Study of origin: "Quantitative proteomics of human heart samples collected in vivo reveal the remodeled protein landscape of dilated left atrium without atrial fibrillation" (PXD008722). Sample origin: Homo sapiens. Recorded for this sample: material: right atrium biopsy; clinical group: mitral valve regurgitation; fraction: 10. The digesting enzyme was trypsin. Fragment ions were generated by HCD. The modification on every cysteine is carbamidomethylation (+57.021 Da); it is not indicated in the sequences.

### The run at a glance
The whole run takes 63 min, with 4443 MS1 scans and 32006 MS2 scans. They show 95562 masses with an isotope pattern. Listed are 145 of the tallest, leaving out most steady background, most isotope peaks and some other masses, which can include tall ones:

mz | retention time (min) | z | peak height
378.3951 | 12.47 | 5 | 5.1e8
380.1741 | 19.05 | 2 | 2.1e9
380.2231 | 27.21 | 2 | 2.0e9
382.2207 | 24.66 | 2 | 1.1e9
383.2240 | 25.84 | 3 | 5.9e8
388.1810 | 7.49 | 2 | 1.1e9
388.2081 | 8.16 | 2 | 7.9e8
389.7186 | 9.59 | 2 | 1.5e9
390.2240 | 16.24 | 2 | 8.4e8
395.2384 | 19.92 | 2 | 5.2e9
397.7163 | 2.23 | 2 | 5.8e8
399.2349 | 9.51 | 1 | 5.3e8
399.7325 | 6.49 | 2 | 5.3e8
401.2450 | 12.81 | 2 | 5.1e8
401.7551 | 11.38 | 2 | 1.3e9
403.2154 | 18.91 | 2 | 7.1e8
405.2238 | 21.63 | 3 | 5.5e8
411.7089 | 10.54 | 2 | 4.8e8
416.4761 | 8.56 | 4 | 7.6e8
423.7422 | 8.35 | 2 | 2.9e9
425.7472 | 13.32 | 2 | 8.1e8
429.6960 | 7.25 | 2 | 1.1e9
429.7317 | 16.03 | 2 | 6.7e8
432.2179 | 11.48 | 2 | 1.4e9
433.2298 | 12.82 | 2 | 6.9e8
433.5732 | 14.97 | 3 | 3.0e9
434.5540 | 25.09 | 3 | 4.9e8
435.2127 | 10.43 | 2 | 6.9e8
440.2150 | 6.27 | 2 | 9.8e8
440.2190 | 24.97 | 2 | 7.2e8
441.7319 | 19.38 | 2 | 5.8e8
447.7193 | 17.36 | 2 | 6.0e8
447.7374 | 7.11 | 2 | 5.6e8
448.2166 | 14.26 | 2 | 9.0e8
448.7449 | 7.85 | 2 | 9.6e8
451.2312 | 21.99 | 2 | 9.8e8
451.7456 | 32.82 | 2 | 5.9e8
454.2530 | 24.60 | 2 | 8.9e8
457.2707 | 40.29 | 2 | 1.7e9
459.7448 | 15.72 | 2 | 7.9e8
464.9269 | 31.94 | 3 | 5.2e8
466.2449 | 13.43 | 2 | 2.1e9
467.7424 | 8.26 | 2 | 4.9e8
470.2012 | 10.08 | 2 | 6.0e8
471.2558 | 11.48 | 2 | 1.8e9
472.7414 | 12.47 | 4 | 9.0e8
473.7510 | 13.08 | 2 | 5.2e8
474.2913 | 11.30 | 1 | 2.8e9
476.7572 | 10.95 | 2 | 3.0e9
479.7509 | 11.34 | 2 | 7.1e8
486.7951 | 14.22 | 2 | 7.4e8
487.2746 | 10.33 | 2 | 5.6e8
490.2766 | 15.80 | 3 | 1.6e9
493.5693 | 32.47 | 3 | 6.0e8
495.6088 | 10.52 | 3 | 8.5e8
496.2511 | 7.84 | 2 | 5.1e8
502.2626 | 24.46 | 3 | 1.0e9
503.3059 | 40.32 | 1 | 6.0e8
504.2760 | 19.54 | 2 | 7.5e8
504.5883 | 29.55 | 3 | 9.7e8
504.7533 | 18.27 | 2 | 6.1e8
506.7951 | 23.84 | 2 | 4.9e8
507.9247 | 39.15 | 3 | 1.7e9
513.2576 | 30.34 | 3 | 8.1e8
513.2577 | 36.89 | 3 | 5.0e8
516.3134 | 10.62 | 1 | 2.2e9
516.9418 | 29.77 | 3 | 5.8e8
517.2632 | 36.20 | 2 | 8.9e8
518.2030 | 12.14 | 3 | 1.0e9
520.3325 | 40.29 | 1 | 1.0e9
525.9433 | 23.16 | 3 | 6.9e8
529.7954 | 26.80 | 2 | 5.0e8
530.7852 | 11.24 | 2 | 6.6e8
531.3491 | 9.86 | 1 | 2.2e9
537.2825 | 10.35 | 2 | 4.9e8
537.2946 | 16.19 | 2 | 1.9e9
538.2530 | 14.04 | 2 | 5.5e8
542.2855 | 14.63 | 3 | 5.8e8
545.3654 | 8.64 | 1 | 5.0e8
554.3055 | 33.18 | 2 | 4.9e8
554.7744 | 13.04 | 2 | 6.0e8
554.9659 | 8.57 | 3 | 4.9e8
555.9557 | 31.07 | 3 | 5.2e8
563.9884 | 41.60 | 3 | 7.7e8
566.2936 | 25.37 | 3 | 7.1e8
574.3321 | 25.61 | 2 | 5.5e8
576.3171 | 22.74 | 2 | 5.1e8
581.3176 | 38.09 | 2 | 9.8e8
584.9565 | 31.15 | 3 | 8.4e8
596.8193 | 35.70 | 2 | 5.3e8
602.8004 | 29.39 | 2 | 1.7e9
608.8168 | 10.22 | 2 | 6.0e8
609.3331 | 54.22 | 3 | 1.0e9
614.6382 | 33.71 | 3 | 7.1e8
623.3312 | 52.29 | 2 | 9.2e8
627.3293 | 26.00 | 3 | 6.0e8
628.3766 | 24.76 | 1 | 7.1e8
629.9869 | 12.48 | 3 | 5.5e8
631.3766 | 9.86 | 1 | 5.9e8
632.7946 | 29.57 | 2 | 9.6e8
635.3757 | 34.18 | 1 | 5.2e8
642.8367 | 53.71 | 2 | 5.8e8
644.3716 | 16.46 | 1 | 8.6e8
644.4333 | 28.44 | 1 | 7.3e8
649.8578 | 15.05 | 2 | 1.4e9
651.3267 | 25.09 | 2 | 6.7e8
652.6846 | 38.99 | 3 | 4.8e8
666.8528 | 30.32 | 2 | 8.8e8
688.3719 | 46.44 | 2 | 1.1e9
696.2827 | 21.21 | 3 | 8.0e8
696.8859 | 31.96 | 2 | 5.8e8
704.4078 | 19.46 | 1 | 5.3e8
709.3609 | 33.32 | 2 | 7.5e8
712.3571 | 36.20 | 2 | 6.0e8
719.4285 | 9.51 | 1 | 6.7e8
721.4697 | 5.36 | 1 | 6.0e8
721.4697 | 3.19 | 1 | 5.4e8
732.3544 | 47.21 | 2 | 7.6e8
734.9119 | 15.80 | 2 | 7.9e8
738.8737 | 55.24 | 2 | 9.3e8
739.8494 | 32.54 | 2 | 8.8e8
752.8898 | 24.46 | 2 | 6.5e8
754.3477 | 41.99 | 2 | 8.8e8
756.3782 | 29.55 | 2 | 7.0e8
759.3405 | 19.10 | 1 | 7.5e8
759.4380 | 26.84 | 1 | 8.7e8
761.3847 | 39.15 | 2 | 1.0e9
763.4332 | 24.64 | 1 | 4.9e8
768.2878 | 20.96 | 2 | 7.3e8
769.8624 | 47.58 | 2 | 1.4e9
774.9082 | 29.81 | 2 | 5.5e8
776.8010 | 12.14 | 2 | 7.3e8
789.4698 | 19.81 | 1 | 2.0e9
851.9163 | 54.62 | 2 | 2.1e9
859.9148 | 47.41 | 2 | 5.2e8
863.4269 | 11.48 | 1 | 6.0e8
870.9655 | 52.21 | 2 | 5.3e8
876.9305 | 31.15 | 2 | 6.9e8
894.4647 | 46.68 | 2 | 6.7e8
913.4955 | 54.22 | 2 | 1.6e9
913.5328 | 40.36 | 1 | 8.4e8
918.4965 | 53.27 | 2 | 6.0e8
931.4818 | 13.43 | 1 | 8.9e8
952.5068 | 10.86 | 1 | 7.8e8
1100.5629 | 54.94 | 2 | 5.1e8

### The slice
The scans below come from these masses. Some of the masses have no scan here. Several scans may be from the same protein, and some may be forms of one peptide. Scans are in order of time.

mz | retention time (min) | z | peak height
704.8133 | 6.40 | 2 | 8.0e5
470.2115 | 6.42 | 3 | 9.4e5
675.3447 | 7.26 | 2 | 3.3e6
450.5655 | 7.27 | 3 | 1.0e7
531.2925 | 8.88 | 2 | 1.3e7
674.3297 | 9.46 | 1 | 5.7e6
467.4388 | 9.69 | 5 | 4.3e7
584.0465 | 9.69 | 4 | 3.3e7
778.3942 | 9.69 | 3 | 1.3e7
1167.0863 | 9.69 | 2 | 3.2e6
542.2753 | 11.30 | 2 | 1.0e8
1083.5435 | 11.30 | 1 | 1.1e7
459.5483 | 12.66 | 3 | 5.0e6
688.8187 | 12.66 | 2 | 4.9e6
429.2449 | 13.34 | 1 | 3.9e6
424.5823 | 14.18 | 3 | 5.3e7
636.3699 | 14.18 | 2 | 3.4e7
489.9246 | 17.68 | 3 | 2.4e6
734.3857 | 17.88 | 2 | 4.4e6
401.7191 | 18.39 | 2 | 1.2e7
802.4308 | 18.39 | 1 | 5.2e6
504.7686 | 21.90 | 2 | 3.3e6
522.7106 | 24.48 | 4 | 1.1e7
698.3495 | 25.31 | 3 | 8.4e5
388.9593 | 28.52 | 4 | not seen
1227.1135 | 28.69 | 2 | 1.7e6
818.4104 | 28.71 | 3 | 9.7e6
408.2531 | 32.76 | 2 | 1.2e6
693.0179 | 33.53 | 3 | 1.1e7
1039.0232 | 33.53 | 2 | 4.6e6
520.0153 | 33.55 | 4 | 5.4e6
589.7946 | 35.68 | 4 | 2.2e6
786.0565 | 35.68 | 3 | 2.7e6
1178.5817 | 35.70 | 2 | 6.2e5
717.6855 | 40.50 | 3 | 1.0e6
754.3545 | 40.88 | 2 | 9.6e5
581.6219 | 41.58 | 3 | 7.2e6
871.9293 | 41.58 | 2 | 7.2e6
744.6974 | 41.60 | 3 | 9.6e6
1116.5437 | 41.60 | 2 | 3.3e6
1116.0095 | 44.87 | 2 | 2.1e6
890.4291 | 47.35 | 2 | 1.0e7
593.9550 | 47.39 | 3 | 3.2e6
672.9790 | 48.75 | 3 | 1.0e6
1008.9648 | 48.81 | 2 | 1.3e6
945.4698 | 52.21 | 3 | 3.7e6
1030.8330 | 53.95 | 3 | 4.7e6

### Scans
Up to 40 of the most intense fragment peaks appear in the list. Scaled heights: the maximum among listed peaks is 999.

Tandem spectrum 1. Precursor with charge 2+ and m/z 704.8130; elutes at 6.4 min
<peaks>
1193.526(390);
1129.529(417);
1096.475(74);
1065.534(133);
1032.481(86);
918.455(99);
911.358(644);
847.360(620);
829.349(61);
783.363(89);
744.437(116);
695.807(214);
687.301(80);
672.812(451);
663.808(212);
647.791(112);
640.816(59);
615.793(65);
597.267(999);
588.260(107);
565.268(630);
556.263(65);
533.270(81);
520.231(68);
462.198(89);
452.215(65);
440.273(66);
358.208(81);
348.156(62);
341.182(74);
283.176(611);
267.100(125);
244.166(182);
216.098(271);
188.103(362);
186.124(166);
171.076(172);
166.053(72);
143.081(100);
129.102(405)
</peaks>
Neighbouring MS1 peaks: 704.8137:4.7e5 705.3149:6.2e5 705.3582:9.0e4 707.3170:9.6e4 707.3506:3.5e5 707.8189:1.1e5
Assigned peaks: 166.053 is y1; 188.103 is a2; 216.098 is b2; 267.100 is y2; 283.176 is PGK internal; 520.231 is y8²⁺; 565.268 is y10-CH4SO²⁺; 588.260 is y10-H2O²⁺; 597.267 is y10²⁺; 615.793 is y11-CH4SO²⁺; 647.791 is y11²⁺; 672.812 is precursor-CH4SO²⁺; 695.807 is precursor-H2O²⁺; 847.360 is y7-CH4SO; 911.358 is y7; 1032.481 is y9-CH4SO; 1096.475 is y9; 1129.529 is y10-CH4SO; 1193.526 is y10
Best hit: NTPGKPM(ox)REDTM(ox)
Assignment confidence: 0.99
Protein: Dystrophin (DMD, P11532)

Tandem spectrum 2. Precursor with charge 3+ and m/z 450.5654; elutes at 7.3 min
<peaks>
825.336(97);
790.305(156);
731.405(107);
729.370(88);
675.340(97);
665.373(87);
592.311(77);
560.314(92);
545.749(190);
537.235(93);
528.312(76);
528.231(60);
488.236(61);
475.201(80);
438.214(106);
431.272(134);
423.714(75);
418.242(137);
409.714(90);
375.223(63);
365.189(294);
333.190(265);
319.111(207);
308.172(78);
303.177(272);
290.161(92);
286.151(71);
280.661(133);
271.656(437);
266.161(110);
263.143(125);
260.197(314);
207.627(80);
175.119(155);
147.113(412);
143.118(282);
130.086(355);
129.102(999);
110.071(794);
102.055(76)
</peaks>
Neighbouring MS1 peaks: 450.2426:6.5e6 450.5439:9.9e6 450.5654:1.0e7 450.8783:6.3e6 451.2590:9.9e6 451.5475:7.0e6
Assigned peaks: 102.055 is E immonium; 110.071 is H immonium; 129.102 is y1-H2O; 130.086 is y1-NH3; 147.113 is y1; 260.197 is y2; 266.161 is b2; 375.223 is y3; 423.714 is b7²⁺; 488.236 is b8²⁺; 537.235 is b9-NH3²⁺; 545.749 is b9²⁺; 675.340 is precursor²⁺
Best hit: HKTDLNHEN(deam)LK
Assignment confidence: 0.99
Protein: Creatine kinase M-type (CKM, P06732)

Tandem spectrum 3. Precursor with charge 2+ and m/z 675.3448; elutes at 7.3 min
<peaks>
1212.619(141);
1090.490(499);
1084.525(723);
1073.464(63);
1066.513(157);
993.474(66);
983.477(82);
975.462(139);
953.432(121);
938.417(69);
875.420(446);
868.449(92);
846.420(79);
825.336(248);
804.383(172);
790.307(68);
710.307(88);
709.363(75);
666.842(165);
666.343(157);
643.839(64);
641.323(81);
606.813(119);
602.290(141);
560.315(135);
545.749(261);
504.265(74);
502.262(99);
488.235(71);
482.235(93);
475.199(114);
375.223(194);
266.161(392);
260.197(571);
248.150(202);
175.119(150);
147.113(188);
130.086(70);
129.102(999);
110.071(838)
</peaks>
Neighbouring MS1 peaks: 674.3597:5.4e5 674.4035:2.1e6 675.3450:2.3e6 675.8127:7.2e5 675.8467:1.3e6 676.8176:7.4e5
The same neutral mass as scan 2, in a different charge state and at about the same time. Recurring here: scan 2's b2, b8²⁺, b9²⁺, y1, y2 and y3.
Assigned peaks: 110.071 is H immonium; 129.102 is y1-H2O; 130.086 is y1-NH3; 147.113 is y1; 248.150 is b2-H2O; 260.197 is y2; 266.161 is b2; 375.223 is y3; 482.235 is b4; 488.235 is b8²⁺; 504.265 is y4; 545.749 is b9²⁺; 602.290 is b10²⁺; 606.813 is y10²⁺; 641.323 is y5; 666.343 is precursor-H2O²⁺; 666.842 is precursor-H2O²⁺ iso1; 709.363 is b6; 846.420 is b7; 868.449 is y7; 975.462 is b8; 983.477 is y8; 1066.513 is y9-H2O; 1073.464 is b9-NH3; 1084.525 is y9; 1090.490 is b9; 1212.619 is y10
Best hit: HKTDLNHEN(deam)LK
Assignment confidence: 0.99
Protein: Creatine kinase M-type (CKM, P06732)

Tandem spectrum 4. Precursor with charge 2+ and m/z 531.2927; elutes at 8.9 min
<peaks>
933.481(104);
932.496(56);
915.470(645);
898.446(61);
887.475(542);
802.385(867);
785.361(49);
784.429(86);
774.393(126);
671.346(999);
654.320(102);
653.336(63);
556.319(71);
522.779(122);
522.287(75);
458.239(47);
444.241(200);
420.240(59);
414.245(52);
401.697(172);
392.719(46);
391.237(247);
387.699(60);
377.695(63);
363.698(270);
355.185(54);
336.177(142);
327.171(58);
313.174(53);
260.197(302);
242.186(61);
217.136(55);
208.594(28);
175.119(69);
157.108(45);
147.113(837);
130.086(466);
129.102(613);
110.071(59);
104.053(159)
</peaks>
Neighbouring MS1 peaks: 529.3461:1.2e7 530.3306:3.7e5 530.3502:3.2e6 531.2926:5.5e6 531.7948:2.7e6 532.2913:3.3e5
Assigned peaks: 104.053 is M immonium; 129.102 is y1-H2O; 130.086 is y1-NH3; 147.113 is y1; 242.186 is y2-H2O; 260.197 is y2; 327.171 is b6-H2O²⁺; 336.177 is b6²⁺; 391.237 is y3; 401.697 is b7²⁺; 414.245 is b3; 458.239 is b8²⁺; 522.287 is precursor-H2O²⁺; 522.779 is precursor-NH3²⁺; 556.319 is b5; 653.336 is b6-H2O; 654.320 is b6-NH3; 671.346 is b6; 774.393 is a7; 785.361 is b7-NH3; 802.385 is b7; 887.475 is a8; 898.446 is b8-NH3; 915.470 is b8
Best hit: RKEAADMLK
Assignment confidence: 0.99
Protein: Dynamin-1-like protein (DNM1L, O00429)

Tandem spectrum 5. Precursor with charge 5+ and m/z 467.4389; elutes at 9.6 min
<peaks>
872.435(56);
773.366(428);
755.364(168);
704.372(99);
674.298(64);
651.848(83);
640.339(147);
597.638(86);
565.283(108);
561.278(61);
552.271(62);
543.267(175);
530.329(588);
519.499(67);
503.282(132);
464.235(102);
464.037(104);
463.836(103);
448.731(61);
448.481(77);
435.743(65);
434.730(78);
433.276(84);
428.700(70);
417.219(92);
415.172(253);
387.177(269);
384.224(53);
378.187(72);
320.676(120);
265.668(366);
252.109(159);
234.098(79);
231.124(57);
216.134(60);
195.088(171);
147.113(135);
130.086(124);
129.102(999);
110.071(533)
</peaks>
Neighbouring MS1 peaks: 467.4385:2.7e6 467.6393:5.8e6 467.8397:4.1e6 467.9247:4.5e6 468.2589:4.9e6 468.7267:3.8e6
Assigned peaks: 110.071 is H immonium; 129.102 is y1-H2O; 130.086 is y1-NH3; 147.113 is y1; 195.088 is b2; 234.098 is b3-H2O; 252.109 is b3; 320.676 is y5²⁺; 378.187 is y6²⁺; 387.177 is a4; 415.172 is b4; 417.219 is b11³⁺; 428.700 is b8²⁺; 434.730 is y7²⁺; 463.836 is precursor-H2O⁵⁺; 464.037 is precursor-NH3⁵⁺; 464.235 is precursor-NH3⁵⁺ iso1; 503.282 is y4; 543.267 is b5; 552.271 is b10-H2O²⁺; 561.278 is b10²⁺; 565.283 is b15³⁺; 597.638 is y15³⁺; 640.339 is y5; 755.364 is y6
Best hit: HGGYKPTDKHKTDLN(deam)HENLK
Assignment confidence: 0.99
Protein: Creatine kinase M-type (CKM, P06732)

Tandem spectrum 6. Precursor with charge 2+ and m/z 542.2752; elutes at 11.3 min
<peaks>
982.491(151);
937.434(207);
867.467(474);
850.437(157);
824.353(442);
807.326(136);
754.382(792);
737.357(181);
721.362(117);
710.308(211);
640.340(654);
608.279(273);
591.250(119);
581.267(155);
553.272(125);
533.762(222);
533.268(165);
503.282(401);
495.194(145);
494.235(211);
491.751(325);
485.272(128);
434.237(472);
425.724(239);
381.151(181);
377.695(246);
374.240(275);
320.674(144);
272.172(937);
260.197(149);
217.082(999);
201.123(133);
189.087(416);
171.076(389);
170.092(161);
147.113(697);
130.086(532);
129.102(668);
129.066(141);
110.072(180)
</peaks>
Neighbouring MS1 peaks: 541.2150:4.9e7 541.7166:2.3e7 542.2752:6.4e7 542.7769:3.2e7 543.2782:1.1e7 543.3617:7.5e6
Compared with scan 3, this peptide measures about 266.14 Da lighter. Shared peaks include scan 3's y1 and y2. Shifted by that mass: scan 3's b9 to 824.353 (b7 here).
Assigned peaks: 110.072 is H immonium; 129.102 is y1-H2O; 130.086 is y1-NH3; 147.113 is y1; 189.087 is a2; 217.082 is b2; 260.197 is y2; 320.674 is y5²⁺; 374.240 is y3; 377.695 is y6²⁺; 381.151 is NHE internal; 425.724 is y7-NH3²⁺; 434.237 is y7²⁺; 485.272 is y4-H2O; 491.751 is y8²⁺; 494.235 is LNHE internal; 495.194 is NHEN internal; 503.282 is y4; 533.268 is precursor-H2O²⁺; 533.762 is precursor-NH3²⁺; 553.272 is a5; 581.267 is b5; 640.340 is y5; 710.308 is b6; 737.357 is y6-NH3; 754.382 is y6; 807.326 is b7-NH3; 824.353 is b7; 850.437 is y7-NH3; 867.467 is y7; 937.434 is b8; 982.491 is y8
Best hit: TDLNHENLK
Assignment confidence: 0.99
Protein: Creatine kinase M-type (CKM, P06732)

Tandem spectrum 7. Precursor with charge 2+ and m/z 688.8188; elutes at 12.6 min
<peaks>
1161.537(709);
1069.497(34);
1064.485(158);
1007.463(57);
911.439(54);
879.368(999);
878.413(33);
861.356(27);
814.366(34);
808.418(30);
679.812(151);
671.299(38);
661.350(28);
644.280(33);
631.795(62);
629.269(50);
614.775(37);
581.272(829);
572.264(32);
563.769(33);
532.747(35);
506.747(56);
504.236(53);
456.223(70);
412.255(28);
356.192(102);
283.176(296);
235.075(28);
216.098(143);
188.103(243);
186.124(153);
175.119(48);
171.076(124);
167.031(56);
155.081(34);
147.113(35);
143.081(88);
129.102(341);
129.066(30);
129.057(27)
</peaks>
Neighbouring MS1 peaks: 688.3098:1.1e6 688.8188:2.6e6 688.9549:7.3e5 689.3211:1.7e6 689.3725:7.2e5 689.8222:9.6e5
Relative to scan 1, this peptide measures about 31.99 Da lighter. The peaks in common include scan 1's b2. Moved by the same mass, divided by the ion's charge: that scan's y7 to 879.368, y8²⁺ to 504.236, y9 to 1064.485, y10 to 1161.537, y10²⁺ to 581.272.
Assigned peaks: 155.081 is PG internal; 186.124 is GK internal; 188.103 is a2; 216.098 is b2; 283.176 is PGK internal; 504.236 is y8²⁺; 532.747 is y9²⁺; 563.769 is b10²⁺; 572.264 is y10-H2O²⁺; 581.272 is y10²⁺; 629.269 is PMRED internal; 631.795 is y11²⁺; 679.812 is precursor-H2O²⁺; 861.356 is y7-H2O; 879.368 is y7; 1007.463 is y8; 1064.485 is y9; 1161.537 is y10
Best hit: NTPGKPMREDTM
Assignment confidence: 0.99
Protein: Dystrophin (DMD, P11532)

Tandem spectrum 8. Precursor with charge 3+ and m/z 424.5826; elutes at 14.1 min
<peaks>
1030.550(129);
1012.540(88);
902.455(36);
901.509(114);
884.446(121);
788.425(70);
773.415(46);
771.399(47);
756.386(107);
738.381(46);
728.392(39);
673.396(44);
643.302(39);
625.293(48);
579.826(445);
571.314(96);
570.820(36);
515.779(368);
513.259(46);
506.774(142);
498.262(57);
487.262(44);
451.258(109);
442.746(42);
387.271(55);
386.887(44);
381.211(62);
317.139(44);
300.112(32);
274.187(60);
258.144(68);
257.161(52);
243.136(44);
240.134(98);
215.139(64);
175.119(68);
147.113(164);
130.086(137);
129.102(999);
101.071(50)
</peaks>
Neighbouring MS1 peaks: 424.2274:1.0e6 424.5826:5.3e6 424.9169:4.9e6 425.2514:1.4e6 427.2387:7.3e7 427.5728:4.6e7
Assigned peaks: 101.071 is Q immonium; 129.102 is y1-H2O; 130.086 is y1-NH3; 147.113 is y1; 215.139 is EI-CO internal; 243.136 is EI internal; 257.161 is y2-H2O; 258.144 is y2-NH3; 386.887 is y9³⁺; 442.746 is b7²⁺; 451.258 is y7²⁺; 506.774 is y8-H2O²⁺; 515.779 is y8²⁺; 570.820 is y9-H2O²⁺; 571.314 is y9-NH3²⁺; 579.826 is y9²⁺; 673.396 is y5; 771.399 is y6-NH3; 788.425 is y6; 901.509 is y7; 1012.540 is y8-H2O; 1030.550 is y8
Best hit: IKEIDRELQK
Assignment confidence: 0.99
Protein: Dystrophin (DMD, P11532)

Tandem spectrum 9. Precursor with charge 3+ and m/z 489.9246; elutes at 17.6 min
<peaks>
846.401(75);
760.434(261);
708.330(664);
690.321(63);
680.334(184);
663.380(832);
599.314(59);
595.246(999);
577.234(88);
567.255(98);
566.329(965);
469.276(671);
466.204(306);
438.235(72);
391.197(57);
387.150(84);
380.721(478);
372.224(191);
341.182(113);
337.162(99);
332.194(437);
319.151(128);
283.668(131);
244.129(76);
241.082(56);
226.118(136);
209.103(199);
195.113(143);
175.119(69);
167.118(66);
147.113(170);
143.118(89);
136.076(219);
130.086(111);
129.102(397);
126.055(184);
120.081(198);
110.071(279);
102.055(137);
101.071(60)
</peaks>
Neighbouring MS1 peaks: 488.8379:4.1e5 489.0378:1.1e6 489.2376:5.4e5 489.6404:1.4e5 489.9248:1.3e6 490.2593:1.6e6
Assigned peaks: 101.071 is Q immonium; 102.055 is E immonium; 110.071 is H immonium; 129.102 is y1-H2O; 130.086 is y1-NH3; 147.113 is y1; 167.118 is PP-CO internal; 195.113 is PP internal; 209.103 is b2; 226.118 is PQ internal; 283.668 is y5²⁺; 319.151 is b3-H2O; 332.194 is y6²⁺; 337.162 is b3; 372.224 is y3; 380.721 is y7²⁺; 387.150 is QEE internal; 466.204 is b4; 469.276 is y4; 566.329 is y5; 567.255 is a5; 577.234 is b5-H2O; 595.246 is b5; 663.380 is y6; 680.334 is a6; 690.321 is b6-H2O; 708.330 is b6; 760.434 is y7
Best hit: HAQEELPPPPPQK
Assignment confidence: 0.99
Protein: Dystrophin (DMD, P11532)

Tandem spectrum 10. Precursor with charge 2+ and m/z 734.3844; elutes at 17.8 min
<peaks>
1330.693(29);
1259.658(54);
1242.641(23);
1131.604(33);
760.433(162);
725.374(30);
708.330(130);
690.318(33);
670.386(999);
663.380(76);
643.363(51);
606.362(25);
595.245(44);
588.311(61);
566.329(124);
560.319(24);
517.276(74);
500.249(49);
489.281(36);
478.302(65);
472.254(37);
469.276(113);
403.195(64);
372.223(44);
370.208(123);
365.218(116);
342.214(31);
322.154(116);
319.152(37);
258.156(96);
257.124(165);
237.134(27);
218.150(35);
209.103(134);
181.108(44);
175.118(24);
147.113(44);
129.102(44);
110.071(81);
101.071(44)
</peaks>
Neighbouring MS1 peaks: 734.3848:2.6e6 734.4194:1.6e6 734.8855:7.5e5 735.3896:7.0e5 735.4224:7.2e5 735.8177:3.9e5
The same neutral mass as scan 9, in a different charge state and at about the same time. Shared peaks include that scan's b5, b6, y1, y3, y4, y5, y6 and y7.
Assigned peaks: 101.071 is Q immonium; 110.071 is H immonium; 129.102 is y1-H2O; 147.113 is y1; 181.108 is a2; 209.103 is b2; 319.152 is b3-H2O; 372.223 is y3; 403.195 is b7²⁺; 469.276 is y4; 500.249 is b9²⁺; 517.276 is PPPPQ internal; 566.329 is y5; 595.245 is b5; 663.380 is y6; 690.318 is b6-H2O; 708.330 is b6; 725.374 is precursor-H2O²⁺; 760.433 is y7; 1131.604 is y10; 1242.641 is y11-NH3; 1259.658 is y11; 1330.693 is y12
Best hit: HAQEELPPPPPQK
Assignment confidence: 0.99
Protein: Dystrophin (DMD, P11532)

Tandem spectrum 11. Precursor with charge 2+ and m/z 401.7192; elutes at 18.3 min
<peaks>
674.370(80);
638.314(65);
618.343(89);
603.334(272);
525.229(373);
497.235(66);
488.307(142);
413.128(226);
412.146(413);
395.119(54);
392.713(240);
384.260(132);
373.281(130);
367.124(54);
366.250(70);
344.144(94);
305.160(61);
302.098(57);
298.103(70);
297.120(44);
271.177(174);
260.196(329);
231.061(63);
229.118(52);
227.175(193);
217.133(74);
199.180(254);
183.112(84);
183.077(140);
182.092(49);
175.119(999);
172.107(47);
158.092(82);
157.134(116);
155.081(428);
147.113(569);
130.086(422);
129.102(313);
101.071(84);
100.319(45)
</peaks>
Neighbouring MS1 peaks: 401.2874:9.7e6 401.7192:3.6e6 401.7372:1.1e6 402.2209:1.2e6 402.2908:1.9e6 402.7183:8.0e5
Assigned peaks: 101.071 is a1; 129.102 is y1-H2O; 130.086 is y1-NH3; 147.113 is y1; 172.107 is a2; 182.092 is b2-H2O; 183.077 is b2-NH3; 199.180 is LL-CO internal; 227.175 is LL internal; 229.118 is DL internal; 231.061 is DD internal; 260.196 is y2; 297.120 is b3-H2O; 298.103 is b3-NH3; 302.098 is ADD internal; 344.144 is DDL internal; 373.281 is y3; 392.713 is precursor-H2O²⁺; 412.146 is b4-H2O; 413.128 is b4-NH3; 488.307 is y4; 525.229 is b5-H2O; 603.334 is y5; 638.314 is b6-H2O; 674.370 is y6
Best hit: QADDLLK
Assignment confidence: 0.99
Protein: Dystrophin (DMD, P11532)

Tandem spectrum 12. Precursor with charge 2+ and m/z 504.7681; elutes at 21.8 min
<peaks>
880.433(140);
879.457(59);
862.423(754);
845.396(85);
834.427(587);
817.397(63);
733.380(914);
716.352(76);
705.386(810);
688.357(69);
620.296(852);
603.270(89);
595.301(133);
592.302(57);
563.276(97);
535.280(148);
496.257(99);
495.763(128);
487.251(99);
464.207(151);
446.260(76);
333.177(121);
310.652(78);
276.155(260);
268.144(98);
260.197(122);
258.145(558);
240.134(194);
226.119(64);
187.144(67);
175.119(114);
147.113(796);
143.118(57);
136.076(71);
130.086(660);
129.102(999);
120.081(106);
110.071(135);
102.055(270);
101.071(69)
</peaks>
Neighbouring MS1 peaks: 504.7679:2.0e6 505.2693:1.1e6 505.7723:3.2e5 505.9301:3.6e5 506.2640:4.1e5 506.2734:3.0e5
Assigned peaks: 120.081 is F immonium; 129.102 is y1-H2O; 130.086 is y1-NH3; 147.113 is y1; 258.145 is y2-H2O; 276.155 is y2; 310.652 is b5²⁺; 446.260 is y4; 464.207 is b3; 495.763 is precursor-H2O²⁺; 496.257 is precursor-NH3²⁺; 535.280 is a4; 563.276 is b4; 592.302 is a5; 603.270 is b5-NH3; 620.296 is b5; 705.386 is a6; 716.352 is b6-NH3; 733.380 is b6; 834.427 is a7; 845.396 is b7-NH3; 862.423 is b7
Best hit: RFCVGLQ(deam)K
Assignment confidence: 0.99
Protein: Creatine kinase M-type (CKM, P06732)

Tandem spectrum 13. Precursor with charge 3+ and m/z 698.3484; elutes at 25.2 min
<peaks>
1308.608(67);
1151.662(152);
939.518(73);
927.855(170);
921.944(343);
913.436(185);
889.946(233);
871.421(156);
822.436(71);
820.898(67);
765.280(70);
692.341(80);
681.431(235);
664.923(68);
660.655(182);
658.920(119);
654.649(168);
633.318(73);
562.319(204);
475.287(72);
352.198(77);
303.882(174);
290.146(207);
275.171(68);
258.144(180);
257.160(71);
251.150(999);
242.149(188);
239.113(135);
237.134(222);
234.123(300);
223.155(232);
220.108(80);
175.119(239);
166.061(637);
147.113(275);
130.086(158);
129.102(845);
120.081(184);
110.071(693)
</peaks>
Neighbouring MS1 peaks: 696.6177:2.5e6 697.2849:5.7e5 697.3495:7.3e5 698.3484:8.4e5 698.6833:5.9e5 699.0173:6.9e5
Assigned peaks: 110.071 is H immonium; 120.081 is F immonium; 129.102 is y1-H2O; 130.086 is y1-NH3; 147.113 is y1; 223.155 is a2; 239.113 is HT internal; 242.149 is LQ internal; 251.150 is b2; 257.160 is y2-H2O; 258.144 is y2-NH3; 275.171 is y2; 352.198 is b3; 475.287 is y4; 562.319 is y5; 660.655 is y17³⁺; 692.341 is precursor-H2O³⁺; 820.898 is y14²⁺; 822.436 is y7; 871.421 is y15²⁺; 889.946 is y16-CH4SO²⁺; 913.436 is y16-NH3²⁺; 921.944 is y16²⁺; 1308.608 is y11
Best hit: IHTTGFKDQNEM(ox)LSSLQK
Assignment confidence: 0.99
Protein: Dystrophin (DMD, P11532)

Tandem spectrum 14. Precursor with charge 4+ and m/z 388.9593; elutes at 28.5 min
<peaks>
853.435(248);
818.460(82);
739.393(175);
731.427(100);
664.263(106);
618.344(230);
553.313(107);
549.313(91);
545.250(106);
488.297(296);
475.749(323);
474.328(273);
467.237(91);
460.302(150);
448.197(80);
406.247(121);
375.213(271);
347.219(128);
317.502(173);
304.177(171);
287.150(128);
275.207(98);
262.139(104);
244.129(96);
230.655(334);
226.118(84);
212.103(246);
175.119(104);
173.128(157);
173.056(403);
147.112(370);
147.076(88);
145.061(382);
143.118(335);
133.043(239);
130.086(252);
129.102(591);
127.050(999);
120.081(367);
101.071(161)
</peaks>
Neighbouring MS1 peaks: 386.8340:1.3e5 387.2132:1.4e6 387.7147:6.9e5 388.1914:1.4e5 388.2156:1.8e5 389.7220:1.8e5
Assigned peaks: 120.081 is F immonium; 129.102 is y1-H2O; 130.086 is y1-NH3; 133.043 is C(cam) immonium; 147.112 is y1; 244.129 is y2-H2O; 262.139 is y2; 287.150 is b2-NH3; 304.177 is b2; 347.219 is a3; 375.213 is b3; 460.302 is a4; 488.297 is b4; 618.344 is y5; 731.427 is y6; 818.460 is y7
Best hit: FRAICSSIDKLDK
Assignment confidence: 0.99
Protein: Histidine--tRNA ligase, mitochondrial (HARS2, P49590)

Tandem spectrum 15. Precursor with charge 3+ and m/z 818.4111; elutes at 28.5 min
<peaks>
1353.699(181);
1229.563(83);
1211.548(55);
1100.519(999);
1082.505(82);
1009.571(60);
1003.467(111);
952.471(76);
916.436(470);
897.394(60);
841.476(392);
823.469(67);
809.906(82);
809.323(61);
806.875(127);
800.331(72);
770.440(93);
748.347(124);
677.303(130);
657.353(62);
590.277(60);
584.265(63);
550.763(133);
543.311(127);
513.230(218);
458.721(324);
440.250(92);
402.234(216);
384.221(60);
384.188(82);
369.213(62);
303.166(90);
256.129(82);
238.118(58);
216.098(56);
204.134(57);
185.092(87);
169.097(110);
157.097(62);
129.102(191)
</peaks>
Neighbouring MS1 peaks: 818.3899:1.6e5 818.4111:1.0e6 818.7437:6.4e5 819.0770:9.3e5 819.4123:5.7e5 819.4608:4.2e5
Assigned peaks: 129.102 is y1-H2O; 157.097 is PS-CO internal; 169.097 is AP internal; 185.092 is PS internal; 204.134 is y2; 216.098 is SQ internal; 238.118 is PSA-H2O internal; 256.129 is PSA internal; 303.166 is b3; 369.213 is PSAL internal; 384.188 is PASQ internal; 384.221 is b4-H2O; 402.234 is b4; 440.250 is PSALA internal; 458.721 is y10²⁺; 513.230 is PASQE internal; 550.763 is y12²⁺; 590.277 is y6; 657.353 is b7; 677.303 is y7; 748.347 is y8; 770.440 is b8; 806.875 is y17²⁺; 823.469 is b9-H2O; 841.476 is b9; 916.436 is y10; 1003.467 is y11; 1009.571 is b11; 1082.505 is y12-H2O; 1100.519 is y12; 1211.548 is y13-H2O; 1229.563 is y13; 1353.699 is b14
Best hit: SSKVPSALAPASQEPSPAASAEADGK
Assignment confidence: 0.99
Protein: Dynamin-1-like protein (DNM1L, O00429)

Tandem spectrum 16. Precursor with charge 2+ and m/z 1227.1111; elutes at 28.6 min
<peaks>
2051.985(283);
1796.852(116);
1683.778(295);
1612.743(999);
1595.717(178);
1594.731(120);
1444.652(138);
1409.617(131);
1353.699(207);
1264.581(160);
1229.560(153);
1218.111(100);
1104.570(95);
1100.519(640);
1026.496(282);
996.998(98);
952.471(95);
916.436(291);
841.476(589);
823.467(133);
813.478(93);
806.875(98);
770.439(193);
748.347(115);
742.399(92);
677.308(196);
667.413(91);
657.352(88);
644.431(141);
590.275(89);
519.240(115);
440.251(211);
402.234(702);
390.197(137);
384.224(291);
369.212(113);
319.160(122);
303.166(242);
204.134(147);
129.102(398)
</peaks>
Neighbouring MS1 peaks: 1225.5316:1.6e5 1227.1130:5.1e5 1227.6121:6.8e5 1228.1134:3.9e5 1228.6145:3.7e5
Same neutral mass as scan 15, at another charge and at about the same time. Recurring here: that scan's y2, y6, y7, y8, y10, y12, y13 and y17²⁺.
Assigned peaks: 129.102 is y1-H2O; 204.134 is y2; 303.166 is b3; 319.160 is y3; 369.212 is PSAL internal; 384.224 is b4-H2O; 390.197 is y4; 402.234 is b4; 440.251 is PSALA internal; 519.240 is y5; 590.275 is y6; 657.352 is b7; 677.308 is y7; 748.347 is y8; 770.439 is b8; 806.875 is y17²⁺; 813.478 is a9; 823.467 is b9-H2O; 841.476 is b9; 916.436 is y10; 1026.496 is y22²⁺; 1100.519 is y12; 1218.111 is precursor-H2O²⁺; 1229.560 is y13; 1353.699 is b14; 1444.652 is y15; 1594.731 is y17-H2O; 1595.717 is y17-NH3; 1612.743 is y17; 1683.778 is y18; 1796.852 is y19; 2051.985 is y22
Best hit: SSKVPSALAPASQEPSPAASAEADGK
Assignment confidence: 0.99
Protein: Dynamin-1-like protein (DNM1L, O00429)

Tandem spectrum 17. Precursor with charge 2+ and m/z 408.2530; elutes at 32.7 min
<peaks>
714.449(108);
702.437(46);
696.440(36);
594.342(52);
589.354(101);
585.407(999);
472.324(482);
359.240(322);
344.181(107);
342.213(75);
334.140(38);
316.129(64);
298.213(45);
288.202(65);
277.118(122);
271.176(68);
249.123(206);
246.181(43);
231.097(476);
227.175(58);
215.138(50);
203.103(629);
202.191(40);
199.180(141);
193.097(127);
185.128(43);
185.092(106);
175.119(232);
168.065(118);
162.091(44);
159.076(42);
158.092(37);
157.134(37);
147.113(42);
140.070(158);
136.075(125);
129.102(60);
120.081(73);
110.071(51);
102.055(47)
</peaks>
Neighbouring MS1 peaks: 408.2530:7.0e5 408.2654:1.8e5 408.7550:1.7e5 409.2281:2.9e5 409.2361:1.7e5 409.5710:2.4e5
Assigned peaks: 102.055 is E immonium; 157.134 is IA-CO internal; 158.092 is y1-NH3; 175.119 is y1; 185.128 is IA internal; 199.180 is LI-CO internal; 203.103 is a2; 227.175 is LI internal; 231.097 is b2; 271.176 is y2-NH3; 288.202 is y2; 298.213 is LIA internal; 342.213 is y3-NH3; 344.181 is b3; 359.240 is y3; 472.324 is y4; 585.407 is y5; 696.440 is y6-H2O; 714.449 is y6
Best hit: TELIALR
Assignment confidence: 0.99
Protein: Actin filament-associated protein 1-like 1 (AFAP1L1, Q8TED9)

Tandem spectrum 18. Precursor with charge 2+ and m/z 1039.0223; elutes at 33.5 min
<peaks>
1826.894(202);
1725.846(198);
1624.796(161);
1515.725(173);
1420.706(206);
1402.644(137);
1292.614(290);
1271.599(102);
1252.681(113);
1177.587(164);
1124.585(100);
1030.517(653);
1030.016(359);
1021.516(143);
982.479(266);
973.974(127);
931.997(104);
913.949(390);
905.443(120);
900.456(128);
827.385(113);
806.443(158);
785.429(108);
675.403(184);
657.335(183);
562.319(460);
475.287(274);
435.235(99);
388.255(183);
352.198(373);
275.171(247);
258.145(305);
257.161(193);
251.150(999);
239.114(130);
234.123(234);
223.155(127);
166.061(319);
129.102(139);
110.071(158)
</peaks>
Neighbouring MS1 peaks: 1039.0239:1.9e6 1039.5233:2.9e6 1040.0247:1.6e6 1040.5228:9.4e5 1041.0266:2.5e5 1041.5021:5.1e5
Against scan 13, this peptide measures about 15.99 Da lighter. The peaks in common include that scan's b2, b3, y2, y4 and y5. Shifted by that mass, divided by the ion's charge: that scan's y7 to 806.443, y11 to 1292.614, y16²⁺ to 913.949.
Assigned peaks: 110.071 is H immonium; 129.102 is y1-H2O; 223.155 is a2; 239.114 is HT internal; 251.150 is b2; 257.161 is y2-H2O; 258.145 is y2-NH3; 275.171 is y2; 352.198 is b3; 388.255 is y3; 435.235 is b4-H2O; 475.287 is y4; 562.319 is y5; 657.335 is b6; 675.403 is y6; 785.429 is b7; 806.443 is y7; 900.456 is b8; 905.443 is y16-NH3²⁺; 913.949 is y16²⁺; 973.974 is y17-NH3²⁺; 982.479 is y17²⁺; 1030.016 is precursor-H2O²⁺; 1030.517 is precursor-NH3²⁺; 1177.587 is y10; 1271.599 is b11; 1292.614 is y11; 1402.644 is b12; 1420.706 is y12; 1515.725 is b13; 1624.796 is y14; 1725.846 is y15; 1826.894 is y16
Best hit: IHTTGFKDQNEMLSSLQK
Assignment confidence: 0.99
Protein: Dystrophin (DMD, P11532)

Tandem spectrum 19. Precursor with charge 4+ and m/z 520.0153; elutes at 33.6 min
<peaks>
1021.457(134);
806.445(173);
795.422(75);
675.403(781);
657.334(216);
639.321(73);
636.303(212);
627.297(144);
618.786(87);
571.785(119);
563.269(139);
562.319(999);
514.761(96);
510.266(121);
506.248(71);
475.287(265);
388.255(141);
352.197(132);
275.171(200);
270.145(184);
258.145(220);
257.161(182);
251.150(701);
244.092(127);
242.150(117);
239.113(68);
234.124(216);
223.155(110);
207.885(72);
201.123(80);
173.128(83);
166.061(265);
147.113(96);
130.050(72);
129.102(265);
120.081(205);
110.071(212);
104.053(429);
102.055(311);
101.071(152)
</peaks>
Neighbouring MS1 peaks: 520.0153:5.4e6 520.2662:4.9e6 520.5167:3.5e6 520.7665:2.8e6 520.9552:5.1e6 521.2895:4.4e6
Same neutral mass as scan 18, at another charge and at about the same time. Shared peaks include scan 18's b3, b6, y2, y3, y4, y5, y6 and y7.
Assigned peaks: 101.071 is Q immonium; 102.055 is E immonium; 104.053 is M immonium; 110.071 is H immonium; 120.081 is F immonium; 129.102 is y1-H2O; 147.113 is y1; 173.128 is LS-CO internal; 201.123 is LS internal; 223.155 is a2; 239.113 is HT internal; 242.150 is LQ internal; 244.092 is DQ internal; 251.150 is b2; 257.161 is y2-H2O; 258.145 is y2-NH3; 275.171 is y2; 352.197 is b3; 388.255 is y3; 475.287 is y4; 506.248 is b9-NH3²⁺; 510.266 is b5; 514.761 is b9²⁺; 562.319 is y5; 563.269 is b10-NH3²⁺; 571.785 is b10²⁺; 627.297 is b11-H2O²⁺; 636.303 is b11²⁺; 639.321 is b6-H2O; 657.334 is b6; 675.403 is y6; 806.445 is y7
Best hit: IHTTGFKDQNEMLSSLQK
Assignment confidence: 0.99
Protein: Dystrophin (DMD, P11532)

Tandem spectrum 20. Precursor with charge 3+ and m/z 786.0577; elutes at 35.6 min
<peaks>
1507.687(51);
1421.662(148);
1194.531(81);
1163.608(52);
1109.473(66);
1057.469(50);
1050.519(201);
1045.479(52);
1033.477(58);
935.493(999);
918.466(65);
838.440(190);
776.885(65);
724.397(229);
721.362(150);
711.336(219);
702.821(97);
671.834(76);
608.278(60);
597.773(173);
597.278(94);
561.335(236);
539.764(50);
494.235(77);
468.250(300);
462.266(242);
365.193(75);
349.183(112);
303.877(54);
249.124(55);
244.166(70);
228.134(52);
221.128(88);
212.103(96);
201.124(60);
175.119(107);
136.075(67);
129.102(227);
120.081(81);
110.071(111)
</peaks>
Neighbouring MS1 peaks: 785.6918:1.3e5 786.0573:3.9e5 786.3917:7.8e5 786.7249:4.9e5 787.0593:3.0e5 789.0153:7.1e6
Assigned peaks: 110.071 is H immonium; 136.075 is Y immonium; 175.119 is y1; 201.124 is LS internal; 212.103 is PN internal; 228.134 is b2; 349.183 is y3; 365.193 is b3; 462.266 is y4; 468.250 is y8²⁺; 494.235 is b4; 539.764 is b10²⁺; 561.335 is y5; 597.278 is b11²⁺; 608.278 is b5; 702.821 is b13-NH3²⁺; 711.336 is b13²⁺; 721.362 is b6; 724.397 is y6; 838.440 is y7; 918.466 is y8-NH3; 935.493 is y8; 1050.519 is y9; 1163.608 is y10; 1421.662 is b13; 1507.687 is y14
Best hit: LNHENLKGGDDLDPNYVLSSR
Assignment confidence: 0.99
Protein: Creatine kinase M-type (CKM, P06732)

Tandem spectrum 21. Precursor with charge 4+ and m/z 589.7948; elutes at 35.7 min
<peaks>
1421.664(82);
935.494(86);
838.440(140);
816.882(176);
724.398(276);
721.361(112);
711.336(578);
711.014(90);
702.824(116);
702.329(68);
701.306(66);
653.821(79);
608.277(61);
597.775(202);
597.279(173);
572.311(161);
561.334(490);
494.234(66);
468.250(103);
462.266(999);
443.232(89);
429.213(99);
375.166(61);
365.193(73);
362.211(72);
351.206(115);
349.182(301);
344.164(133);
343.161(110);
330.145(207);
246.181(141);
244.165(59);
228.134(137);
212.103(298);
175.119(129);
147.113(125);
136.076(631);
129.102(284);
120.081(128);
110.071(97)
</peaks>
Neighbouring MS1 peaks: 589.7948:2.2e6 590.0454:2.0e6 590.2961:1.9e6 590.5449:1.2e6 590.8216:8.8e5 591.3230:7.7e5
The same neutral mass as scan 20, at another charge and at about the same time. Recurring here: that scan's y1, y3, y4, y5, y6, y7, y8 and y8²⁺.
Assigned peaks: 110.071 is H immonium; 136.076 is Y immonium; 175.119 is y1; 212.103 is PN internal; 228.134 is b2; 349.182 is y3; 365.193 is b3; 375.166 is PNY internal; 462.266 is y4; 468.250 is y8²⁺; 494.234 is b4; 561.334 is y5; 597.279 is b11²⁺; 597.775 is b11²⁺ iso1; 608.277 is b5; 653.821 is b12²⁺; 702.329 is b13-H2O²⁺; 702.824 is b13-NH3²⁺; 711.336 is b13²⁺; 721.361 is b6; 724.398 is y6; 816.882 is b15²⁺; 838.440 is y7; 935.494 is y8; 1421.664 is b13
Best hit: LNHENLKGGDDLDPNYVLSSR
Assignment confidence: 0.99
Protein: Creatine kinase M-type (CKM, P06732)

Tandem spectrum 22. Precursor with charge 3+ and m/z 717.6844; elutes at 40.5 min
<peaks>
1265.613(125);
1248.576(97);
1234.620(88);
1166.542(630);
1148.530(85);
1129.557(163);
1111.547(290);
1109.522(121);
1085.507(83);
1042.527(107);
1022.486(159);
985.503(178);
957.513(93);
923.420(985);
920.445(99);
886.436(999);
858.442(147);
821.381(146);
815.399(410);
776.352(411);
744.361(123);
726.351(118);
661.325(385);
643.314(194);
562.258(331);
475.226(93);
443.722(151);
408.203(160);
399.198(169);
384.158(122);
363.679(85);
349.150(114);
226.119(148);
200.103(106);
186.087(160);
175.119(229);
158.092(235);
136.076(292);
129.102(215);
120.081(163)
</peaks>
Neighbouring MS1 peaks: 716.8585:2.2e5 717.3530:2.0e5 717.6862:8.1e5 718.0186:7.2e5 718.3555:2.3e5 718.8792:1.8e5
Assigned peaks: 120.081 is F immonium; 158.092 is b3²⁺; 175.119 is y1; 186.087 is NA internal; 363.679 is b8-H2O²⁺; 399.198 is b9-H2O²⁺; 408.203 is b9²⁺; 443.722 is b10²⁺; 475.226 is y4; 562.258 is y5; 643.314 is b7; 661.325 is y6; 726.351 is b8-H2O; 744.361 is b8; 776.352 is y7; 815.399 is b9; 858.442 is a10; 886.436 is b10; 923.420 is y8; 957.513 is a11; 985.503 is b11; 1022.486 is y9; 1042.527 is b12; 1109.522 is y10; 1111.547 is b13-H2O; 1129.557 is b13; 1148.530 is y11-H2O; 1166.542 is y11; 1248.576 is y12-NH3; 1265.613 is y12
Best hit: RGTGGVDTAAVGSVFDVSNADR
Assignment confidence: 0.99
Protein: Creatine kinase M-type (CKM, P06732)

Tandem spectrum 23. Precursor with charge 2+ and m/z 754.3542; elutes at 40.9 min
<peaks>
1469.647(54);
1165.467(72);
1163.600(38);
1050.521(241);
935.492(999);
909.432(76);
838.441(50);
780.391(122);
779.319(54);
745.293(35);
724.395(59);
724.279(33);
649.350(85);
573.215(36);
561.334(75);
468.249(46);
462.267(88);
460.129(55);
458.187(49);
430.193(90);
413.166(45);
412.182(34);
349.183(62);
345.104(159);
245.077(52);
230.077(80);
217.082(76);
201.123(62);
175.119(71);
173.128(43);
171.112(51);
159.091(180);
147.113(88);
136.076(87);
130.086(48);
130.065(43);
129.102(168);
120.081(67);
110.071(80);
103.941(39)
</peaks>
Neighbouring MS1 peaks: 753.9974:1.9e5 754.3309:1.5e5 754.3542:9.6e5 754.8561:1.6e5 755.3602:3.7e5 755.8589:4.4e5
Compared with scan 21, the neutral mass is about 848.46 Da lighter. The peaks in common include scan 21's y1, y3, y4, y5, y6, y7, y8 and y8²⁺. Moved by the same mass: that scan's b13 to 573.215 (b6 here).
Assigned peaks: 136.076 is Y immonium; 173.128 is LS-CO internal; 175.119 is y1; 201.123 is LS internal; 230.077 is b3; 345.104 is b4; 349.183 is y3; 430.193 is a5; 458.187 is b5; 462.267 is y4; 468.249 is y8²⁺; 561.334 is y5; 573.215 is b6; 724.395 is y6; 838.441 is y7; 935.492 is y8; 1050.521 is y9; 1163.600 is y10
Best hit: GGDDLDPNYVLSSR
Assignment confidence: 0.99
Protein: Creatine kinase M-type (CKM, P06732) (or a close relative)

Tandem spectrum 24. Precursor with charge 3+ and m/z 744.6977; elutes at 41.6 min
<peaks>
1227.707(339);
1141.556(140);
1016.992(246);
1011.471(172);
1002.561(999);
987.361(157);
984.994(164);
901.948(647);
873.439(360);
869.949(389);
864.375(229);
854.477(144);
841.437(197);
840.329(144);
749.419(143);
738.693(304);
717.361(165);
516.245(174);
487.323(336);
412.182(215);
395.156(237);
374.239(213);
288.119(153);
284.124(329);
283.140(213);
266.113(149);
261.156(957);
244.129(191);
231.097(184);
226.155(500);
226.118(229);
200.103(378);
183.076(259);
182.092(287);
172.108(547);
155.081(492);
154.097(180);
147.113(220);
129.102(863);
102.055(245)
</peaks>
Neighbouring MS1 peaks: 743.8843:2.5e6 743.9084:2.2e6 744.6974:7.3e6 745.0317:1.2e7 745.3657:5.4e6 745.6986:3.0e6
Assigned peaks: 102.055 is E immonium; 129.102 is y1-H2O; 147.113 is y1; 155.081 is GP internal; 172.108 is a2; 182.092 is b2-H2O; 183.076 is b2-NH3; 200.103 is b2; 226.155 is PK internal; 231.097 is TE internal; 244.129 is y2-NH3; 261.156 is y2; 283.140 is b3-H2O; 284.124 is b3-NH3; 288.119 is TEG internal; 374.239 is y3; 412.182 is b4-H2O; 487.323 is y4; 516.245 is PGVFD internal; 738.693 is precursor-H2O³⁺; 749.419 is y6; 840.329 is b8-H2O; 841.437 is y15-CH4SO²⁺; 864.375 is b16-H2O²⁺; 869.949 is y16-CH4SO²⁺; 873.439 is y15²⁺; 901.948 is y16²⁺; 984.994 is y18-CH4SO²⁺; 987.361 is b9-H2O; 1002.561 is y9; 1016.992 is y18²⁺; 1227.707 is y11
Best hit: QATEGPCNM(ox)PKPGVFDLINK
Assignment confidence: 0.99
Protein: Enoyl-CoA delta isomerase 2 (ECI2, O75521)

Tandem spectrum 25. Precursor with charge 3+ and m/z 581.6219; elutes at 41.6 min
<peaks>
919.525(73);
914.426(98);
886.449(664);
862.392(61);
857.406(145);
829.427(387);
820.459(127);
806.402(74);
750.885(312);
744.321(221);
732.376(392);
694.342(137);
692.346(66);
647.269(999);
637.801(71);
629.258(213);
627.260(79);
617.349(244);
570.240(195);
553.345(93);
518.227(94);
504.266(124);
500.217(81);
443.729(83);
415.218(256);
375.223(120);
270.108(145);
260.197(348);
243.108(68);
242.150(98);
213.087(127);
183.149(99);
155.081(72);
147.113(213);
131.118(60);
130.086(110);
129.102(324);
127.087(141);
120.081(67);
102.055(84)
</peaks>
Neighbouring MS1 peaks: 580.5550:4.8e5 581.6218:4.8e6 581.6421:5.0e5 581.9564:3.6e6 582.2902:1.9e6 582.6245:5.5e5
Assigned peaks: 102.055 is E immonium; 127.087 is GP-CO internal; 129.102 is y1-H2O; 130.086 is y1-NH3; 147.113 is y1; 155.081 is GP internal; 213.087 is PD internal; 260.197 is y2; 270.108 is GPD internal; 375.223 is y3; 415.218 is y7²⁺; 443.729 is y8²⁺; 500.217 is b4-H2O; 504.266 is y4; 518.227 is b4; 570.240 is PDLED internal; 617.349 is y5; 629.258 is b5-H2O; 647.269 is b5; 732.376 is y6; 744.321 is b6; 829.427 is y7; 857.406 is b7; 886.449 is y8; 914.426 is b8
Best hit: KMEEEPLGPDLEDLK
Assignment confidence: 0.99
Protein: Dystrophin (DMD, P11532)

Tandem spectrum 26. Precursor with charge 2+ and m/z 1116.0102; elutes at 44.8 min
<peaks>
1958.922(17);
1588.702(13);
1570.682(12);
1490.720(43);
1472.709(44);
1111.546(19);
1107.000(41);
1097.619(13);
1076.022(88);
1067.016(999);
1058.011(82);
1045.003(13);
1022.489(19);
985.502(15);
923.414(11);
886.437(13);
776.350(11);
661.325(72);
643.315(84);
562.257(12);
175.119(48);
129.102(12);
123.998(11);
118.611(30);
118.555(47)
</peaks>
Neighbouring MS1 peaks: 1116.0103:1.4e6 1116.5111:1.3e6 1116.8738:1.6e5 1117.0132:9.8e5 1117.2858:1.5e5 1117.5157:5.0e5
Against scan 22, the neutral mass is about 79.97 Da heavier. The peaks in common include scan 22's b10, b11, y1, y5, y6, y7, y8 and y9.
Assigned peaks: 175.119 is y1; 562.257 is y5; 643.315 is b7; 661.325 is y6; 776.350 is y7; 886.437 is b10; 923.414 is y8; 985.502 is b11; 1022.489 is y9; 1067.016 is precursor-H3PO4²⁺; 1107.000 is precursor-H2O²⁺; 1111.546 is b13-H3PO4; 1472.709 is b16-H3PO4; 1490.720 is y15-H3PO4; 1570.682 is b16; 1588.702 is y15; 1958.922 is b21-H3PO4
Best hit: RGTGGVDTAAVGS(ph)VFDVSNADR
Assignment confidence: 0.90
Protein: Creatine kinase M-type (CKM, P06732)

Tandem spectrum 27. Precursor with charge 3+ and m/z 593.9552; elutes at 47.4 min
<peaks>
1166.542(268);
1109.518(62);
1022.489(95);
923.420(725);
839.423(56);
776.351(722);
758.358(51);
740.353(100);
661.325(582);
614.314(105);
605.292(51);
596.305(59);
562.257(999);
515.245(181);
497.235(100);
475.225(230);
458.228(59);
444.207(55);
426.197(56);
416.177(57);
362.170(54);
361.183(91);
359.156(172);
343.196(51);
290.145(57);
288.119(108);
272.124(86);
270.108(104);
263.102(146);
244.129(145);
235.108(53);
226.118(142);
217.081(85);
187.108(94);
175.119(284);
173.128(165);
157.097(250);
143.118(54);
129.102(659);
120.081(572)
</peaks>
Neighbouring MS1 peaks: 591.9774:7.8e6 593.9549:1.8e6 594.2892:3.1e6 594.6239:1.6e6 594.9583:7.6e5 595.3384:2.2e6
Relative to scan 22, this peptide measures about 371.19 Da lighter. The peaks in common include that scan's y4, y5, y6, y7, y8, y9, y10 and y11. Moved by the same mass: that scan's b7 to 272.124 (b3 here), b9 to 444.207 (b5 here), b10 to 515.245 (b6 here), b11 to 614.314 (b7 here).
Assigned peaks: 120.081 is F immonium; 129.102 is a2; 157.097 is b2; 175.119 is y1; 187.108 is SV internal; 217.081 is DT internal; 235.108 is FD-CO internal; 244.129 is a3; 263.102 is FD internal; 270.108 is DTA-H2O internal; 272.124 is b3; 288.119 is DTA internal; 290.145 is y2; 343.196 is TAAV internal; 359.156 is DTAA internal; 361.183 is y3; 362.170 is VFD internal; 416.177 is DVSN internal; 426.197 is b5-H2O; 444.207 is b5; 475.225 is y4; 497.235 is b6-H2O; 515.245 is b6; 562.257 is y5; 596.305 is b7-H2O; 614.314 is b7; 661.325 is y6; 740.353 is b9-H2O; 776.351 is y7; 839.423 is b10-H2O; 923.420 is y8; 1022.489 is y9; 1109.518 is y10; 1166.542 is y11
Best hit: GVDTAAVGSVFDVSNADR
Assignment confidence: 0.99
Protein: Creatine kinase M-type (CKM, P06732)

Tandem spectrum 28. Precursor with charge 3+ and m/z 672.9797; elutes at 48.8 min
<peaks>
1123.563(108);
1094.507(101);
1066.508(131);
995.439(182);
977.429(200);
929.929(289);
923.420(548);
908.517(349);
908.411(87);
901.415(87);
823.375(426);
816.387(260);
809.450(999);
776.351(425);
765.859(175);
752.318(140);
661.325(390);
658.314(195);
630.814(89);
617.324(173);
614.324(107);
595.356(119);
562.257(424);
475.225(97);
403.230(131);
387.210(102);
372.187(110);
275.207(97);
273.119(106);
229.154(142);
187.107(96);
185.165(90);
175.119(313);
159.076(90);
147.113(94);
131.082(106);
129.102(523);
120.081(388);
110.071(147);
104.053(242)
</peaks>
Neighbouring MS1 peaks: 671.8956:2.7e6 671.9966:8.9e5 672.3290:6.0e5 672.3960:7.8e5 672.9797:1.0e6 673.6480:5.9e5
Relative to scan 22, this peptide measures about 134.11 Da lighter. Shared peaks include scan 22's y1, y4, y5, y6, y7 and y8. Moved by the same mass: scan 22's b10 to 752.318 (b9 here), b12 to 908.411 (b11 here), b13 to 995.439 (b12 here).
Assigned peaks: 120.081 is F immonium; 131.082 is a2; 159.076 is b2; 175.119 is y1; 187.107 is SV internal; 273.119 is b4; 372.187 is b5; 475.225 is y4; 562.257 is y5; 661.325 is y6; 752.318 is b9; 776.351 is y7; 823.375 is y16²⁺; 901.415 is y18²⁺; 908.411 is b11; 923.420 is y8; 929.929 is y19²⁺; 977.429 is b12-H2O; 995.439 is b12; 1066.508 is a13; 1094.507 is b13
Best hit: GTGGVDTAAVGSVFDVSNADR plus a sodium ion in place of a proton (+21.982 Da), site not determined
Assignment confidence: 0.90
Protein: Creatine kinase M-type (CKM, P06732)

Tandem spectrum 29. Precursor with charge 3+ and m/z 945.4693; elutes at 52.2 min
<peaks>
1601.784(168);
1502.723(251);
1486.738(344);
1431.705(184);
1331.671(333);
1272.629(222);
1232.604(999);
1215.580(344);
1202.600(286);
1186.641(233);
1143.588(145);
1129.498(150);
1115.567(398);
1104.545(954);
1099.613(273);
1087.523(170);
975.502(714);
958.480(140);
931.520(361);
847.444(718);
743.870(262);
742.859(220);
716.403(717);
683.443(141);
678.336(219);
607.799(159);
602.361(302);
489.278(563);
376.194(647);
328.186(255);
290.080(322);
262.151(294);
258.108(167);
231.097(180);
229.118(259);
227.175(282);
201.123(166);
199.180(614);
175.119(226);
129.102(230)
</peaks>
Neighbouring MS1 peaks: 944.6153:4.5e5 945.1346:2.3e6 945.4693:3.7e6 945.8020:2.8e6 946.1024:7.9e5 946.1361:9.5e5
Assigned peaks: 175.119 is y1; 199.180 is a2; 201.123 is LS internal; 227.175 is b2; 229.118 is EV internal; 231.097 is ET internal; 258.108 is QE internal; 262.151 is y2; 376.194 is y3; 489.278 is y4; 602.361 is y5; 607.799 is y10-H2O²⁺; 678.336 is b13-H2O²⁺; 683.443 is b7; 716.403 is y6; 742.859 is b14-H2O²⁺; 847.444 is y7; 958.480 is y8-NH3; 975.502 is y8; 1087.523 is y9-NH3; 1104.545 is y9; 1143.588 is b11; 1215.580 is y10-NH3; 1232.604 is y10; 1272.629 is b12; 1331.671 is y11; 1502.723 is b14; 1601.784 is b15
Best hit: LIGTGKLSEDEETEVQEQMNLLNSR via the M+1 peak
Assignment confidence: 0.99
Protein: Dystrophin (DMD, P11532)

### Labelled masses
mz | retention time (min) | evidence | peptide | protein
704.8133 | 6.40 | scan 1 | NTPGKPM(ox)REDTM(ox) | DMD
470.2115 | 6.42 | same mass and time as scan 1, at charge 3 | NTPGKPM(ox)REDTM(ox) | DMD
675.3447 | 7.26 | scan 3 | HKTDLNHEN(deam)LK | CKM
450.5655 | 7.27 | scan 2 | HKTDLNHEN(deam)LK | CKM
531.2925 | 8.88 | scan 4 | RKEAADMLK | DNM1L
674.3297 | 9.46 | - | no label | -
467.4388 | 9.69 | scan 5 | HGGYKPTDKHKTDLN(deam)HENLK | CKM
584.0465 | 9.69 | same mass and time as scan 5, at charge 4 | HGGYKPTDKHKTDLN(deam)HENLK | CKM
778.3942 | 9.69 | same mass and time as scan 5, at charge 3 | HGGYKPTDKHKTDLN(deam)HENLK | CKM
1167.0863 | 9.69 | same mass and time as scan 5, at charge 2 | HGGYKPTDKHKTDLN(deam)HENLK | CKM
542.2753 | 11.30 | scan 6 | TDLNHENLK | CKM
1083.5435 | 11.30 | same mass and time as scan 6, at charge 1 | TDLNHENLK | CKM
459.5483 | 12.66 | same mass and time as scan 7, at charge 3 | NTPGKPMREDTM | DMD
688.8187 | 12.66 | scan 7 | NTPGKPMREDTM | DMD
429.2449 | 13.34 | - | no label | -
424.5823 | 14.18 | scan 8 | IKEIDRELQK | DMD
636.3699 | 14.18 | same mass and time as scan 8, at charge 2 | IKEIDRELQK | DMD
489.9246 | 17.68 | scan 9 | HAQEELPPPPPQK | DMD
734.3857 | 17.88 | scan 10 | HAQEELPPPPPQK | DMD
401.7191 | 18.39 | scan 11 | QADDLLK | DMD
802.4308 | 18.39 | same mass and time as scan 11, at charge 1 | QADDLLK | DMD
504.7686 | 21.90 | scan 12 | RFCVGLQ(deam)K | CKM
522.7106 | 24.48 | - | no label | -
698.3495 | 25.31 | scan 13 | IHTTGFKDQNEM(ox)LSSLQK | DMD
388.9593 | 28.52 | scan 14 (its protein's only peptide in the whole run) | FRAICSSIDKLDK | HARS2 (rests on one peptide)
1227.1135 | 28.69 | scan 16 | SSKVPSALAPASQEPSPAASAEADGK | DNM1L
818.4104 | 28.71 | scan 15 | SSKVPSALAPASQEPSPAASAEADGK | DNM1L
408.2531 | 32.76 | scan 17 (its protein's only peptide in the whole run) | TELIALR | AFAP1L1 (rests on one peptide)
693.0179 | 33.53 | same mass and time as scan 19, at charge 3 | IHTTGFKDQNEMLSSLQK | DMD
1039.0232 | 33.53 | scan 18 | IHTTGFKDQNEMLSSLQK | DMD
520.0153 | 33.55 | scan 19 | IHTTGFKDQNEMLSSLQK | DMD
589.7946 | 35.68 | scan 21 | LNHENLKGGDDLDPNYVLSSR | CKM
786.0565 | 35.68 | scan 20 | LNHENLKGGDDLDPNYVLSSR | CKM
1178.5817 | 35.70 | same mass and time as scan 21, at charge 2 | LNHENLKGGDDLDPNYVLSSR | CKM
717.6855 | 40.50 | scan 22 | RGTGGVDTAAVGSVFDVSNADR | CKM
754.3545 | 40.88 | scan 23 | GGDDLDPNYVLSSR | CKM (or a close relative)
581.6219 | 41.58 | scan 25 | KMEEEPLGPDLEDLK | DMD
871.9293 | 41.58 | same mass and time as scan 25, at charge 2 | KMEEEPLGPDLEDLK | DMD
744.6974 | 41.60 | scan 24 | QATEGPCNM(ox)PKPGVFDLINK | ECI2
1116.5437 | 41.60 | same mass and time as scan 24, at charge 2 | QATEGPCNM(ox)PKPGVFDLINK | ECI2
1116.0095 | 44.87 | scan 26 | RGTGGVDTAAVGS(ph)VFDVSNADR | CKM
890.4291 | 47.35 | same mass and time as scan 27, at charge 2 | GVDTAAVGSVFDVSNADR | CKM
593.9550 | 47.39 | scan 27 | GVDTAAVGSVFDVSNADR | CKM
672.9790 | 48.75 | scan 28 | GTGGVDTAAVGSVFDVSNADR, carrying a sodium ion in place of a proton (+21.982 Da) at an undetermined site | CKM
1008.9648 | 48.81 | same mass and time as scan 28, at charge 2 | GTGGVDTAAVGSVFDVSNADR, carrying a sodium ion in place of a proton (+21.982 Da) at an undetermined site | CKM
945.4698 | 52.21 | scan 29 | LIGTGKLSEDEETEVQEQMNLLNSR via the M+1 peak | DMD
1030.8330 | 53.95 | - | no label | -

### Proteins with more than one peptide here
- Scans 1, 7, 8, 9, 10, 11, 13, 18, 19, 25 and 29: 7 peptides of Dystrophin (DMD, P11532). These scans cover residues 406-430, 473-487, 585-602, 698-710, 1885-1891, 1912-1921 and 3674-3685 of its 3685 residues.
- Scans 2, 3, 5, 6, 12, 20, 21, 22, 23, 26, 27 and 28: 9 peptides of Creatine kinase M-type (CKM, P06732). These scans cover residues 97-130, 252-259 and 320-341 of its 381 residues. 1 of the peptides could also come from a close relative.
- Scans 4, 15 and 16: 2 peptides of Dynamin-1-like protein (DNM1L, O00429). These scans cover residues 533-558 and 710-718 of its 736 residues.